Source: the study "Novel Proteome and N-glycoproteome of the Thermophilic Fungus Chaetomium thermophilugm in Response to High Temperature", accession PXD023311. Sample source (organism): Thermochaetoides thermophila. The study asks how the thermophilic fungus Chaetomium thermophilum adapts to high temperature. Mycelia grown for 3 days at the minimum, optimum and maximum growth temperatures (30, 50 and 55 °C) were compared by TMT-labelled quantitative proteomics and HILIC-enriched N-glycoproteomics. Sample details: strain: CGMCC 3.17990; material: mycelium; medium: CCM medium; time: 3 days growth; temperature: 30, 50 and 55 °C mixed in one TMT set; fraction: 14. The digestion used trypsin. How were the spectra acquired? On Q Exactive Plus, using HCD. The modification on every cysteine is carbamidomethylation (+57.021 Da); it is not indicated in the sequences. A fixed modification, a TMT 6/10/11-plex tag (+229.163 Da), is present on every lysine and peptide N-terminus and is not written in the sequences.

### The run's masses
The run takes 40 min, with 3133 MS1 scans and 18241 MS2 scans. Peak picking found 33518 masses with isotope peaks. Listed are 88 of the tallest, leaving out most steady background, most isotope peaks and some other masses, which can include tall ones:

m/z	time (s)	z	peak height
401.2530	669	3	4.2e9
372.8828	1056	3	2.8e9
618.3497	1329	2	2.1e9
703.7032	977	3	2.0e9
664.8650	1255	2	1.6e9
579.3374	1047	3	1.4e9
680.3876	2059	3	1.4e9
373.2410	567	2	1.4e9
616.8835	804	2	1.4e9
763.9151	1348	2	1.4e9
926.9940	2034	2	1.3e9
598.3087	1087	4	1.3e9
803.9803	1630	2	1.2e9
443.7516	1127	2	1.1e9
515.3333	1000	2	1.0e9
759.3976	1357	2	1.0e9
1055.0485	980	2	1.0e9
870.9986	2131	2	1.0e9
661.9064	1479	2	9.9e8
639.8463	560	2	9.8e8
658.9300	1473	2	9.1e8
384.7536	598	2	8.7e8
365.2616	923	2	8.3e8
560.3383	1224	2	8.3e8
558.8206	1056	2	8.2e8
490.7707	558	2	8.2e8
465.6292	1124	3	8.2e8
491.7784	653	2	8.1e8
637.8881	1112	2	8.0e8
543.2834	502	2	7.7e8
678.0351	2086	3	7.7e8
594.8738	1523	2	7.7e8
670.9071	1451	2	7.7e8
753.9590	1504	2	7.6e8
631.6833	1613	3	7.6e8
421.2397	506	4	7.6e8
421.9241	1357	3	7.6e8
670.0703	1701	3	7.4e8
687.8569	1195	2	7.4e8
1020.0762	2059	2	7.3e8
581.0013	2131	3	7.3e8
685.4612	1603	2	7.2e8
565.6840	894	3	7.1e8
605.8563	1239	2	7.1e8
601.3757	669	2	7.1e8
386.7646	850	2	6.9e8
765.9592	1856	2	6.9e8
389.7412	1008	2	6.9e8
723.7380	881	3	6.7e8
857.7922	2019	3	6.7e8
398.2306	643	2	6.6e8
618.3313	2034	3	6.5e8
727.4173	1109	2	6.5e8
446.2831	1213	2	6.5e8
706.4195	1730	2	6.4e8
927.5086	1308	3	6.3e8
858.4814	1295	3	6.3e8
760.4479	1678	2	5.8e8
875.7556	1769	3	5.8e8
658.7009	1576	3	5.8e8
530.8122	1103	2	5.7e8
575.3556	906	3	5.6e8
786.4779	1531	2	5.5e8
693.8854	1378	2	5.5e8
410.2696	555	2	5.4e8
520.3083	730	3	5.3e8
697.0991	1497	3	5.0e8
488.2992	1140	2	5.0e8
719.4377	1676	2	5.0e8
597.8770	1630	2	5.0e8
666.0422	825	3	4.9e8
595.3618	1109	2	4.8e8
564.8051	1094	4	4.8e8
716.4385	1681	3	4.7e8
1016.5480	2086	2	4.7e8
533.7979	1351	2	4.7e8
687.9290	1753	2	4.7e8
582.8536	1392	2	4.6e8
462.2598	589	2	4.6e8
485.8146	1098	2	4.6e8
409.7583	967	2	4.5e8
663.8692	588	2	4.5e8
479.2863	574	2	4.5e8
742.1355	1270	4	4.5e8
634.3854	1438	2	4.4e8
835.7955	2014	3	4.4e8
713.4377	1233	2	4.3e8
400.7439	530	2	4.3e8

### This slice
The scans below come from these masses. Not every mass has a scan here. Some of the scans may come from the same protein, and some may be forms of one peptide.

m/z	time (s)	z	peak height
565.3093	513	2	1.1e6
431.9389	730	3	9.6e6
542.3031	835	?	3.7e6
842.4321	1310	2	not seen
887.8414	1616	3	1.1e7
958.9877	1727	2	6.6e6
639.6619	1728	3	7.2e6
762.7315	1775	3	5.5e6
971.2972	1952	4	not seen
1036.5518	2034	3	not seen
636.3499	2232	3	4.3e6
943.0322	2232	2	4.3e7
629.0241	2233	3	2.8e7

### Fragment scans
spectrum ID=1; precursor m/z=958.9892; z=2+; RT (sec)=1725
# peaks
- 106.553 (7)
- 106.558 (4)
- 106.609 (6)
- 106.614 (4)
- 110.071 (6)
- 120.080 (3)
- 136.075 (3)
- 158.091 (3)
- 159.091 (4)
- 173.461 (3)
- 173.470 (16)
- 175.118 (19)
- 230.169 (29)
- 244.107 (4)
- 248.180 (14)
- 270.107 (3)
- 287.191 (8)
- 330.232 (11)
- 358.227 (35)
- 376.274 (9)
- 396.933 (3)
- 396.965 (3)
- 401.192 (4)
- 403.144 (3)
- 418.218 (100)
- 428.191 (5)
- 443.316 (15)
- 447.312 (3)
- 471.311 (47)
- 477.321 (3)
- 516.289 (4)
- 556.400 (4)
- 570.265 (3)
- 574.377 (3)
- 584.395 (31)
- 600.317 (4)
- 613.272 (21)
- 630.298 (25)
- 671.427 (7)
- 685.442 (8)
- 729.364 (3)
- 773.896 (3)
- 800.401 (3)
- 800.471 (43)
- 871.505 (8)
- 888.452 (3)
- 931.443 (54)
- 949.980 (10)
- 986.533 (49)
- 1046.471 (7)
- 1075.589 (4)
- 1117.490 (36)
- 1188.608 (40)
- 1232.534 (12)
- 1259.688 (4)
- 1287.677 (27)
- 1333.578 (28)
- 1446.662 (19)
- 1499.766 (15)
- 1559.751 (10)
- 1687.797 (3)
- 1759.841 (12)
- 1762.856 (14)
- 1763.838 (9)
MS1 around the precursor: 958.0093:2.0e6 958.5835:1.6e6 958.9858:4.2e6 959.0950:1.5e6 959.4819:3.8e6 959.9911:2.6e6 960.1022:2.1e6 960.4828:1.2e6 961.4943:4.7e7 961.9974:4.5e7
First choice: GAIITDADMAVPDGWR
Est. probability: 0.99
Protein: Arylalkylamine N-acetyltransferase-like protein (CTHT_0029640, G0S8E9, Chaetomium thermophilum)
Labelled peaks: 158.091: y1-NH3, 159.091: immonium W, 175.118: y1, 230.169: tag ion, 244.107: GW internal, 270.107: PDG internal, 287.191: b1, 330.232: a2, 358.227: b2, 401.192: y3-NH3, 403.144: TDAD internal, 418.218: y3, 443.316: a3, 471.311: b3, 556.400: a4, 584.395: b4, 613.272: y5-NH3, 630.298: y5, 685.442: b5, 729.364: y6, 800.401: y7, 800.471: b6, 871.505: b7, 931.443: y8, 949.980: precursor-H2O++, 986.533: b8, 1046.471: y9, 1188.608: b10, 1232.534: y11, 1259.688: a11, 1287.677: b11, 1333.578: y12, 1446.662: y13, 1499.766: b13, 1559.751: y14

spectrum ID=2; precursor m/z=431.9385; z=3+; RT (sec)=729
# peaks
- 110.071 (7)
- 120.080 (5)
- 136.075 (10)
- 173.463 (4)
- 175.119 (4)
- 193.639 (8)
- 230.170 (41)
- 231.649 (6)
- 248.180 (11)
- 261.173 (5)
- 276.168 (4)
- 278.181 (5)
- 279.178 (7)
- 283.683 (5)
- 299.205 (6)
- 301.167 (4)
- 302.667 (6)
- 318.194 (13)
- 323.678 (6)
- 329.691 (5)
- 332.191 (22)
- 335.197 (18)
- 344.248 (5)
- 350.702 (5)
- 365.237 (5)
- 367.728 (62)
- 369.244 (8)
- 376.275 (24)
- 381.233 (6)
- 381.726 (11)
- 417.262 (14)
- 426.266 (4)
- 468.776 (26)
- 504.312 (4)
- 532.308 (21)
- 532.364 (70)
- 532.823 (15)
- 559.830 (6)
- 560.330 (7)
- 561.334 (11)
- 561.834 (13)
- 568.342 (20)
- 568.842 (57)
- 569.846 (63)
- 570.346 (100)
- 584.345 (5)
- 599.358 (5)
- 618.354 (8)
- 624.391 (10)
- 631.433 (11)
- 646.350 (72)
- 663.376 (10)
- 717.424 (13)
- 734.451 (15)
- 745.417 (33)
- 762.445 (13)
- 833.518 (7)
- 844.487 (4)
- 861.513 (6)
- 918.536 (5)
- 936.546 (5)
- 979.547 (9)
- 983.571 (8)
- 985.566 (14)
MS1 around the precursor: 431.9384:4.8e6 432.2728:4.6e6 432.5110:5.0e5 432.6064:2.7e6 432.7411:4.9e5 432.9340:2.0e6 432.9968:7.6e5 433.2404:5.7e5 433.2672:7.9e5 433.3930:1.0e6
First choice: RYNVVGK
Est. probability: 0.98
Protein: Putative heme binding protein (CTHT_0052070, G0SDK1, Chaetomium thermophilum)
Labelled peaks: 136.075: immonium Y, 193.639: b1++, 230.170: tag ion, 323.678: b3-NH3++, 332.191: b3++, 376.275: y1, 381.726: b4++, 426.266: precursor-NH3+++, 532.308: b2-NH3, 532.364: y3, 631.433: y4, 646.350: b3-NH3, 663.376: b3, 734.451: a4, 745.417: b4-NH3, 762.445: b4, 833.518: a5, 844.487: b5-NH3, 861.513: b5, 918.536: b6

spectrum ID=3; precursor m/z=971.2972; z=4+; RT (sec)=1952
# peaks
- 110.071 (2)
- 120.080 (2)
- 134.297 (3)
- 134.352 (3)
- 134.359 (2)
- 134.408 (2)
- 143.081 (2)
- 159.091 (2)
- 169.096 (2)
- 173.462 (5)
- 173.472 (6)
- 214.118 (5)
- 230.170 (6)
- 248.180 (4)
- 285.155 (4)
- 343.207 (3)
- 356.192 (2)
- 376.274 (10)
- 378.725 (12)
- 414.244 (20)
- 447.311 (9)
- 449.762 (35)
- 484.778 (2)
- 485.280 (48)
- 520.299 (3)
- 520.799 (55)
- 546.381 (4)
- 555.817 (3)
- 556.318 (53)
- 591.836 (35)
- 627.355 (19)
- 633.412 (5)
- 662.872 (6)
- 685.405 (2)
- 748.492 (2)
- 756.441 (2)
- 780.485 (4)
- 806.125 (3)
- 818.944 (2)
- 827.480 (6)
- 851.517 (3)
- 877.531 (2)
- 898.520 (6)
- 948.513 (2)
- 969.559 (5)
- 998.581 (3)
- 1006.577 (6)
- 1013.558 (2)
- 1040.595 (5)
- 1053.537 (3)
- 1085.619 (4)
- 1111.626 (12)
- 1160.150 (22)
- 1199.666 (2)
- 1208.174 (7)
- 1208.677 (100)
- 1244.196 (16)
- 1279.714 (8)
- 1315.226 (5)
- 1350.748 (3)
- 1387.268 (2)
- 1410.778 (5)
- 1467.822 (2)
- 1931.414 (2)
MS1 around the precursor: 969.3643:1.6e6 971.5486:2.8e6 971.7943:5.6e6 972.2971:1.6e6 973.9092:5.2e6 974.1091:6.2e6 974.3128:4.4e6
First choice: APTSVAAAAAAAAAAAPPPVKEEPEVSFAFSVAK
Est. probability: 0.98
Protein: Altered inheritance of mitochondria protein 21 (CTHT_0042770, G0SAM1, Chaetomium thermophilum)
Labelled peaks: 120.080: immonium F, 143.081: AA internal, 169.096: AP internal, 214.118: AAA internal, 230.170: tag ion, 285.155: AAAA internal, 376.274: y1, 447.311: y2, 546.381: y3, 633.412: y4, 685.405: b5, 748.492: PPPVK internal, 756.441: b6, 780.485: y5, 806.125: y18+++, 827.480: b7, 851.517: y6, 877.531: PPPVKE internal, 898.520: b8, 969.559: b9, 998.581: y7, 1013.558: y14++, 1040.595: b10, 1085.619: y8, 1111.626: b11, 1160.150: y17++, 1199.666: y18-H2O++, 1208.677: y18++, 1244.196: y19++, 1279.714: y20++, 1315.226: y21++, 1350.748: y22++, 1410.778: y11

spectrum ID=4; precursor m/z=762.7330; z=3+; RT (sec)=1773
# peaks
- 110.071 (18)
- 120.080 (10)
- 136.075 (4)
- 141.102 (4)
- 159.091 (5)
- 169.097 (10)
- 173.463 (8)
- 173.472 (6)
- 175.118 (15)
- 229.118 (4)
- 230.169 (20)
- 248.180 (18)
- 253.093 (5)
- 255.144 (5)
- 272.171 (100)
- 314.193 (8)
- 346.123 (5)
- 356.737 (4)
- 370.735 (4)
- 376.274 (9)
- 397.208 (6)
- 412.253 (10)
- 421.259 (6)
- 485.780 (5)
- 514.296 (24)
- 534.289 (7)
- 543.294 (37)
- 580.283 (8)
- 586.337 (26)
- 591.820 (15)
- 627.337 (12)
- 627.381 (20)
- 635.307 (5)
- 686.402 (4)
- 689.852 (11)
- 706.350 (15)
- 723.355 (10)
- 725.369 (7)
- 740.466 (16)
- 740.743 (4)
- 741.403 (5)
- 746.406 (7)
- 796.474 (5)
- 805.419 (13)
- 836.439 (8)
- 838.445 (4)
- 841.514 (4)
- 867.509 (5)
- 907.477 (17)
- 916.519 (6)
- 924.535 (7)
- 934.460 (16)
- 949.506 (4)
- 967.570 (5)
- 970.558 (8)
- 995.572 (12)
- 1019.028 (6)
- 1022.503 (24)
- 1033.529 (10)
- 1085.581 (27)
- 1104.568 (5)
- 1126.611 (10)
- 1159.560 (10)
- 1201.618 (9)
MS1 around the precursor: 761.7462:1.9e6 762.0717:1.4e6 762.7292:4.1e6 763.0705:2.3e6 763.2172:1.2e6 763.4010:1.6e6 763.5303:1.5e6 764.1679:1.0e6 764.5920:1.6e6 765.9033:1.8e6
First choice: FHLITEDPAVEVAFTDPR
Est. probability: 0.99
Protein: DNA-(Apurinic or apyrimidinic site) lyase-like protein (CTHT_0043920, G0S8Y8, Chaetomium thermophilum)
Labelled peaks: 110.071: immonium H, 120.080: immonium F, 141.102: PA-CO internal, 169.097: PA internal, 175.118: y1, 229.118: VE internal, 230.169: tag ion, 255.144: y2-NH3, 272.171: y2, 314.193: b3++, 346.123: TED internal, 370.735: b4++, 397.208: PAVE internal, 412.253: b5-H2O++, 421.259: b5++, 485.780: b6++, 514.296: b2, 534.289: b7-H2O++, 543.294: b7++, 591.820: b8++, 627.337: b9++, 627.381: b3, 635.307: y5, 706.350: y6, 740.466: b4, 805.419: y7, 841.514: b5, 934.460: y8, 970.558: b6, 1033.529: y9, 1085.581: b7, 1104.568: y10, 1201.618: y11

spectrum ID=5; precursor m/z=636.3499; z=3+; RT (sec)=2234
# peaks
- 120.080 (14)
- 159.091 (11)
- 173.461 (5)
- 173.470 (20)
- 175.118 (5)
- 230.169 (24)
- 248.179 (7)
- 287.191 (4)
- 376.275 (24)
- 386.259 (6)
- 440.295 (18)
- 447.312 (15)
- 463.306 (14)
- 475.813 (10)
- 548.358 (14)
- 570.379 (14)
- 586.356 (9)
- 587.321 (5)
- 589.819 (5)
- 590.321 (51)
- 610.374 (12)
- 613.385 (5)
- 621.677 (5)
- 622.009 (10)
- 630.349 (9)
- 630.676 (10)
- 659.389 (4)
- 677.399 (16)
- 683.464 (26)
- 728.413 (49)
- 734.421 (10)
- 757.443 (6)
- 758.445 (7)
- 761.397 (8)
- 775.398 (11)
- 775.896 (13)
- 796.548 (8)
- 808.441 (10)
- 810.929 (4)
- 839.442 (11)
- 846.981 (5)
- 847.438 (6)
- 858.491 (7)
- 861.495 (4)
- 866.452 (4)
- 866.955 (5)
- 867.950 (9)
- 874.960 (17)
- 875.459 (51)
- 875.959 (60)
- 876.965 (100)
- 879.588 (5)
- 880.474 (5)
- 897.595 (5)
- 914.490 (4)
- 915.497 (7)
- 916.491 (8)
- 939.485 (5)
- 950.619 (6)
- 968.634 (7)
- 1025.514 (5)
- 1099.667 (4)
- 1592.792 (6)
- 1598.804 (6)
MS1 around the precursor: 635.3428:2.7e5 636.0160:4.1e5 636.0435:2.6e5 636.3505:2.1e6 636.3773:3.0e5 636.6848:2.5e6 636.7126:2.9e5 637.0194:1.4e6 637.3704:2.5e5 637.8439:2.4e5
First choice: unidentified

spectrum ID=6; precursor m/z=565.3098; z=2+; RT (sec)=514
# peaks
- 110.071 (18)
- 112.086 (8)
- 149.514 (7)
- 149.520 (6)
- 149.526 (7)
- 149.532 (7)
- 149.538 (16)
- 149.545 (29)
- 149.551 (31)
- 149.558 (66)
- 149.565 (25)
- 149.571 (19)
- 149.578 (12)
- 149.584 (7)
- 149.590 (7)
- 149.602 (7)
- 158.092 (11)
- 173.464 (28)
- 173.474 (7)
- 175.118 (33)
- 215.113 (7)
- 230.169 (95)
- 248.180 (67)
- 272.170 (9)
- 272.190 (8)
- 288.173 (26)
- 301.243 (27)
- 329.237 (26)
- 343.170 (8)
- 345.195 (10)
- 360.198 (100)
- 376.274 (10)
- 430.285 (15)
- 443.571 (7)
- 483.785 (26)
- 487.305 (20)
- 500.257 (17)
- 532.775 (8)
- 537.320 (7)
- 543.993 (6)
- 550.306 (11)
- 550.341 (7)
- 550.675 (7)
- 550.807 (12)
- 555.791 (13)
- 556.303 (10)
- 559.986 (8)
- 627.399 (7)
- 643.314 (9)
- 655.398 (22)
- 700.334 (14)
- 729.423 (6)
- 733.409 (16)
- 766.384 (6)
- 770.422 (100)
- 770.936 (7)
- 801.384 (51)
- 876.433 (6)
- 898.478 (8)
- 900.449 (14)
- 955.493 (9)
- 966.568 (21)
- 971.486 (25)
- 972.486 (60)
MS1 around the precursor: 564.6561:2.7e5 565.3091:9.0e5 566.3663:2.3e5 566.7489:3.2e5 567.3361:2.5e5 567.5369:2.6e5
First choice: VTGPADQGR
Est. probability: 0.99
Protein: Ectonucleotide pyrophosphatase/phosphodiesterase-like protein (CTHT_0014500, G0S1R1, Chaetomium thermophilum)
Labelled peaks: 112.086: immonium R-NH3, 158.092: y1-NH3, 175.118: y1, 215.113: y2-NH3, 230.169: tag ion, 301.243: a1, 329.237: b1, 343.170: y3-NH3, 360.198: y3, 430.285: b2, 487.305: b3, 556.303: precursor-H2O++, 627.399: a5, 643.314: y6, 655.398: b5, 700.334: y7, 770.422: b6, 801.384: y8, 898.478: b7, 955.493: b8

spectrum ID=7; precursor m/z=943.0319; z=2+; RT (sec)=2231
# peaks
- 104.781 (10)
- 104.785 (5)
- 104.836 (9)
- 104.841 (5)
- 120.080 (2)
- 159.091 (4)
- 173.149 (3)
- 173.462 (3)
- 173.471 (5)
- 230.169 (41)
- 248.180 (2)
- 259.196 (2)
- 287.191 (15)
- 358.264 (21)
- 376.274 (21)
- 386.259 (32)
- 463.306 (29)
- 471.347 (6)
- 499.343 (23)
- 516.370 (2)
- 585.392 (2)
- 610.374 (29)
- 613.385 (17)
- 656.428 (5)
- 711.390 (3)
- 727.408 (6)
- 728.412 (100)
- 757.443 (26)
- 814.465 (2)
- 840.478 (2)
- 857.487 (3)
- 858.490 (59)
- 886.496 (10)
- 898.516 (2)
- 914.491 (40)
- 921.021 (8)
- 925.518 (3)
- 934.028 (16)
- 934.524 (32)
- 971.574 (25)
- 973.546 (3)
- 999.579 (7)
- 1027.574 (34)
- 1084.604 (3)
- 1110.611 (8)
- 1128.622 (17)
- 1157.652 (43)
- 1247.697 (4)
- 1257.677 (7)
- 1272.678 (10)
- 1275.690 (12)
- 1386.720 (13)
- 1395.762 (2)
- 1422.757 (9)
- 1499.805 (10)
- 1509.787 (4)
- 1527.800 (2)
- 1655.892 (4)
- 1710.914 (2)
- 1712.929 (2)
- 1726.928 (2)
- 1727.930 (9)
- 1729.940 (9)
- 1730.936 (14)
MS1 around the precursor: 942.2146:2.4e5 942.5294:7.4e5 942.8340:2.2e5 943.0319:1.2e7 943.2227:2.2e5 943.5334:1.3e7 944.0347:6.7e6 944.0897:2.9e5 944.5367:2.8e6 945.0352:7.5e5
First choice: GVLNDWITFFSK
Est. probability: 0.99
Protein: Putative heme binding protein (CTHT_0052070, G0SDK1, Chaetomium thermophilum)
Labelled peaks: 120.080: immonium F, 159.091: immonium W, 230.169: tag ion, 259.196: a1, 287.191: b1, 358.264: a2, 376.274: y1, 386.259: b2, 463.306: y2, 471.347: a3, 499.343: b3, 585.392: a4, 610.374: y3, 613.385: b4, 711.390: b5-NH3, 728.412: b5, 757.443: y4, 840.478: y5-H2O, 858.490: y5, 886.496: a6, 914.491: b6, 934.028: precursor-H2O++, 934.524: precursor-NH3++, 971.574: y6, 999.579: a7, 1027.574: b7, 1110.611: b8-H2O, 1128.622: b8, 1157.652: y7, 1247.697: a9, 1257.677: b9-H2O, 1272.678: y8, 1275.690: b9, 1386.720: y9, 1422.757: b10, 1499.805: y10, 1509.787: b11

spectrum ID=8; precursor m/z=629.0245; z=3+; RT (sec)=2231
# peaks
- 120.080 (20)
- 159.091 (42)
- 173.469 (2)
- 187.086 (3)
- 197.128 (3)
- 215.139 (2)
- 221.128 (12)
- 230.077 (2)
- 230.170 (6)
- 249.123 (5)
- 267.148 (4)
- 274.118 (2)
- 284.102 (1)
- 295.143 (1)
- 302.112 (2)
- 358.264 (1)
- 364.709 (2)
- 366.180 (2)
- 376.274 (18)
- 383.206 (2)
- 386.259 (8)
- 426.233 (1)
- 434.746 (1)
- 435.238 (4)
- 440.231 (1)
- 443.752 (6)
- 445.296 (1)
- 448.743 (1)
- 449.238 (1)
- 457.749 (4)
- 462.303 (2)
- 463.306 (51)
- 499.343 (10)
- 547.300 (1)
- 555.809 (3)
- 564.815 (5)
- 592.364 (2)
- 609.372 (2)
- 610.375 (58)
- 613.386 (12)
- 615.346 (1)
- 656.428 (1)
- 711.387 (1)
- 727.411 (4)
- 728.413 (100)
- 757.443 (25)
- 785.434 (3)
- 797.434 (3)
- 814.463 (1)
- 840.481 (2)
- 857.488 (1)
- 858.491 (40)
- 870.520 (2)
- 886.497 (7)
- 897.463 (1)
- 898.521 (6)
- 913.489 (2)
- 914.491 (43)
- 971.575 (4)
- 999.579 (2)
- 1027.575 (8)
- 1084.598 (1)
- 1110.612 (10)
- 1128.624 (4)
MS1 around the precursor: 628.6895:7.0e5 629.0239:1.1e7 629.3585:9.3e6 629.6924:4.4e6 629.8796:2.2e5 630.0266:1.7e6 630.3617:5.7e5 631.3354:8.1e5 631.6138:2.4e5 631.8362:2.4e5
Same neutral mass as scan 7, at another charge and at about the same time. Recurring here: scan 7's b7, b8, y1, y2, y3, y4, y5 and y6.
First choice: GVLNDWITFFSK
Est. probability: 0.99
Protein: Putative heme binding protein (CTHT_0052070, G0SDK1, Chaetomium thermophilum)
Labelled peaks: 120.080: immonium F, 159.091: immonium W, 197.128: IT-H2O internal, 215.139: IT internal, 221.128: TF-CO internal, 230.077: ND internal, 230.170: tag ion, 249.123: TF internal, 267.148: FF-CO internal, 274.118: DW-CO internal, 295.143: FF internal, 302.112: DW internal, 358.264: a2, 376.274: y1, 386.259: b2, 445.296: y2-H2O, 463.306: y2, 499.343: b3, 592.364: y3-H2O, 610.375: y3, 613.386: b4, 711.387: b5-NH3, 728.413: b5, 757.443: y4, 840.481: y5-H2O, 858.491: y5, 886.497: a6, 897.463: b6-NH3, 914.491: b6, 971.575: y6, 999.579: a7, 1027.575: b7, 1110.612: b8-H2O, 1128.624: b8

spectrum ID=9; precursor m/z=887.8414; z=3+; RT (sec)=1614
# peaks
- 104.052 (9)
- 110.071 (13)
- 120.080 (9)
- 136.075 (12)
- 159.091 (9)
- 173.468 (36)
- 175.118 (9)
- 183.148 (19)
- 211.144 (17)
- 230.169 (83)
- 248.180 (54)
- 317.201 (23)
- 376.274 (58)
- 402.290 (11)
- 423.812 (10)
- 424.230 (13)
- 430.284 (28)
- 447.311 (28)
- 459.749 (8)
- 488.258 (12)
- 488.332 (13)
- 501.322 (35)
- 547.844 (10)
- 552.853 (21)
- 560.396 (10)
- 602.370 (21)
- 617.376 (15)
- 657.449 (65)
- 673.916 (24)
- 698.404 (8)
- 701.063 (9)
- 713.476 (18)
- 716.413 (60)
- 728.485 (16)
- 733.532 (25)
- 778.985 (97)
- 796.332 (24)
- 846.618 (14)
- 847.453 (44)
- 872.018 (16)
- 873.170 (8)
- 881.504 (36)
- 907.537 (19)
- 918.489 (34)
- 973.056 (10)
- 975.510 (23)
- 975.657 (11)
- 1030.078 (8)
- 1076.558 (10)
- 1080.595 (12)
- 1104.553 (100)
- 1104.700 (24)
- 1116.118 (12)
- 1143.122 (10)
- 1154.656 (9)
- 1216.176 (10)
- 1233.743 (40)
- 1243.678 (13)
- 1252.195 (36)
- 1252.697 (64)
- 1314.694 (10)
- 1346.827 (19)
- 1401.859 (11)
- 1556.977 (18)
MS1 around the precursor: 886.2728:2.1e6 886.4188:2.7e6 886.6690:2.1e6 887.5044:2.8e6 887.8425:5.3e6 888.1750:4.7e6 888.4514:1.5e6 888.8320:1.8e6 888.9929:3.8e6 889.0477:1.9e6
First choice: SLATNMAGEPLIEEEIKK via the M+1 peak
Est. probability: 0.99
Protein: Altered inheritance of mitochondria protein 21 (CTHT_0042770, G0SAM1, Chaetomium thermophilum)
Labelled peaks: 104.052: immonium M, 183.148: PL-CO internal, 211.144: PL internal, 230.169: tag ion, 317.201: b1, 376.274: y1, 402.290: a2, 423.812: y3++, 430.284: b2, 488.332: y4++, 501.322: b3, 552.853: y5++, 602.370: b4, 617.376: y6++, 673.916: y7++, 698.404: b5-H2O, 716.413: b5, 733.532: y2, 778.985: y9++, 846.618: y3, 847.453: b6, 872.018: y11++, 881.504: precursor-H2O+++, 907.537: y12++, 918.489: b7, 973.056: y13++, 975.510: b8, 975.657: y4, 1030.078: y14++, 1076.558: a9, 1080.595: y15++, 1104.553: b9, 1104.700: y5, 1116.118: y16++, 1143.122: b17++, 1233.743: y6, 1314.694: b11, 1346.827: y7

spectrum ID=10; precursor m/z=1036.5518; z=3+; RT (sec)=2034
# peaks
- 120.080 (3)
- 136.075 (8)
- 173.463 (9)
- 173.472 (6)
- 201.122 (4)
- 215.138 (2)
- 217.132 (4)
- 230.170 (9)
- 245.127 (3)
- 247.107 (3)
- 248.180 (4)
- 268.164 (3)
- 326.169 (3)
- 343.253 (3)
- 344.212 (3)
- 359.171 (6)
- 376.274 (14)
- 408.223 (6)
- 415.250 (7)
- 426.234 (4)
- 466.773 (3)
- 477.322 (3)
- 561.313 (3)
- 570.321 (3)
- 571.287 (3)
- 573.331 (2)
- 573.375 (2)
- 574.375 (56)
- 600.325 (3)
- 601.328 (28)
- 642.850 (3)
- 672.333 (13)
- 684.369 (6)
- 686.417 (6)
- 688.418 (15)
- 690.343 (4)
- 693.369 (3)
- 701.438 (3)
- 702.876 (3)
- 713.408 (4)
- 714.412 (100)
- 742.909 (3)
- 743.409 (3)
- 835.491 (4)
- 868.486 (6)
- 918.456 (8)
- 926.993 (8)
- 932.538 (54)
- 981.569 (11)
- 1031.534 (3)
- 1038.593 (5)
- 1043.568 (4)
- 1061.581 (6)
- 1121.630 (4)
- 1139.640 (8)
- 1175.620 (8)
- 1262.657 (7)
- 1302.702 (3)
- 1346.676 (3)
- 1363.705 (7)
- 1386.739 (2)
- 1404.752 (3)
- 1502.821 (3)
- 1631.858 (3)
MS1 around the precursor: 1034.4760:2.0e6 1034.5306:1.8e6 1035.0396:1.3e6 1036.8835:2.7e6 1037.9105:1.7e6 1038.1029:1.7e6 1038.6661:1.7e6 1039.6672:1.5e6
First choice: NAWIPGLGTYTVELTSNEPFNPTK
Est. probability: 0.99
Protein: P-type Na(+) transporter (CTHT_0049790, G0SBC9, Chaetomium thermophilum)
Labelled peaks: 120.080: immonium F, 136.075: immonium Y, 201.122: TV internal, 215.138: LT internal, 217.132: PF-CO internal, 230.170: tag ion, 245.127: PF internal, 268.164: IPG internal, 344.212: b1, 359.171: PFN internal, 376.274: y1, 415.250: b2, 426.234: PGLGT internal, 466.773: y6++, 477.322: y2, 573.331: a3, 574.375: y3, 601.328: b3, 686.417: a4, 688.418: y4, 714.412: b4, 835.491: y5, 868.486: b6, 932.538: y6, 981.569: b7, 1038.593: b8, 1043.568: y7-H2O, 1061.581: y7, 1121.630: b9-H2O, 1139.640: b9, 1175.620: y8, 1262.657: y9, 1302.702: b10, 1346.676: y10-NH3, 1363.705: y10, 1502.821: b12, 1631.858: b13

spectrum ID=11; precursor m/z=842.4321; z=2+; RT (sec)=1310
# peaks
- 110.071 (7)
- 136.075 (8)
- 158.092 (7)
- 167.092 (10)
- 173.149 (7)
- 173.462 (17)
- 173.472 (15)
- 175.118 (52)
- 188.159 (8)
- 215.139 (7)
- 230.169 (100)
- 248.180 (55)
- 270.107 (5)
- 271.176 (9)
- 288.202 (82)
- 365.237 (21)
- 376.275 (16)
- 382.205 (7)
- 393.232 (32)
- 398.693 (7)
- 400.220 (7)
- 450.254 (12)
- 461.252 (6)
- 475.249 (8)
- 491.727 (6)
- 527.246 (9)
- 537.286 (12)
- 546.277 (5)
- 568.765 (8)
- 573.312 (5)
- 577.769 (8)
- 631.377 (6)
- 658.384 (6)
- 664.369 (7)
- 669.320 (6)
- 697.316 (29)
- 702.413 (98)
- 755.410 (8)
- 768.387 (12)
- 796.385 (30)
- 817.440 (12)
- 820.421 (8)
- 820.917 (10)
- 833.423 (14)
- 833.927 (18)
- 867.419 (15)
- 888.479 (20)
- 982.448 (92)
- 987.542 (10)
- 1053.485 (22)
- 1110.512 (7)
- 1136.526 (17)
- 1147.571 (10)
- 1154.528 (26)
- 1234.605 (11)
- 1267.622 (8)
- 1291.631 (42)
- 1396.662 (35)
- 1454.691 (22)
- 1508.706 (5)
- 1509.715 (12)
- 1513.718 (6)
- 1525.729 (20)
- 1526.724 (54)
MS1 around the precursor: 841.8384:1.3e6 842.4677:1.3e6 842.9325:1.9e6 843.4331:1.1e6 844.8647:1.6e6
First choice: YGSCVADATIEIR
Est. probability: 0.99
Protein: Uncharacterized protein (CTHT_0010990, G0S0R7, Chaetomium thermophilum)
Labelled peaks: 136.075: immonium Y, 158.092: y1-NH3, 175.118: y1, 215.139: TI internal, 230.169: tag ion, 271.176: y2-NH3, 288.202: y2, 365.237: a1, 393.232: b1, 400.220: y3-NH3, 450.254: b2, 537.286: b3, 631.377: y5, 669.320: a4, 697.316: b4, 702.413: y6, 768.387: a5, 796.385: b5, 817.440: y7, 833.423: precursor-H2O++, 833.927: precursor-H2O++ isotope, 867.419: b6, 888.479: y8, 982.448: b7, 987.542: y9, 1053.485: b8, 1136.526: b9-H2O, 1147.571: y10, 1154.528: b9, 1234.605: y11, 1267.622: b10, 1291.631: y12, 1396.662: b11

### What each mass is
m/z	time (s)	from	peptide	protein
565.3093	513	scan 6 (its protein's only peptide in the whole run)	VTGPADQGR	Ectonucleotide pyrophosphatase/phosphodiesterase-like protein (G0S1R1) (rests on one peptide)
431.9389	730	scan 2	RYNVVGK	Putative heme binding protein (G0SDK1)
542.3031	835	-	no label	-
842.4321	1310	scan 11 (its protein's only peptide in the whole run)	YGSCVADATIEIR	Uncharacterized protein (G0S0R7) (rests on one peptide)
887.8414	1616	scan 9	SLATNMAGEPLIEEEIKK via the M+1 peak	Altered inheritance of mitochondria protein 21 (G0SAM1)
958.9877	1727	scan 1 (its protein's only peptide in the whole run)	GAIITDADMAVPDGWR	Arylalkylamine N-acetyltransferase-like protein (G0S8E9) (rests on one peptide)
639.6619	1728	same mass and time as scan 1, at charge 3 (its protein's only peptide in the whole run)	GAIITDADMAVPDGWR	Arylalkylamine N-acetyltransferase-like protein (G0S8E9) (rests on one peptide)
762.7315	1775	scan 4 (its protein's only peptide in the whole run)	FHLITEDPAVEVAFTDPR	DNA-(Apurinic or apyrimidinic site) lyase-like protein (G0S8Y8) (rests on one peptide)
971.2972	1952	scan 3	APTSVAAAAAAAAAAAPPPVKEEPEVSFAFSVAK	Altered inheritance of mitochondria protein 21 (G0SAM1)
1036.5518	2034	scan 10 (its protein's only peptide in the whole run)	NAWIPGLGTYTVELTSNEPFNPTK	P-type Na(+) transporter (G0SBC9) (rests on one peptide)
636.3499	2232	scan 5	no label	-
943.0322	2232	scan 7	GVLNDWITFFSK	Putative heme binding protein (G0SDK1)
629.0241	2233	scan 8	GVLNDWITFFSK	Putative heme binding protein (G0SDK1)

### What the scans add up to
- Scans 2, 7 and 8: 2 peptides of Putative heme binding protein (CTHT_0052070, G0SDK1, Chaetomium thermophilum). These scans cover residues 95-113 of its 124 residues.
- Scans 3 and 9: 2 peptides of Altered inheritance of mitochondria protein 21 (CTHT_0042770, G0SAM1, Chaetomium thermophilum). These scans cover residues 771-804 and 907-924 of its 936 residues.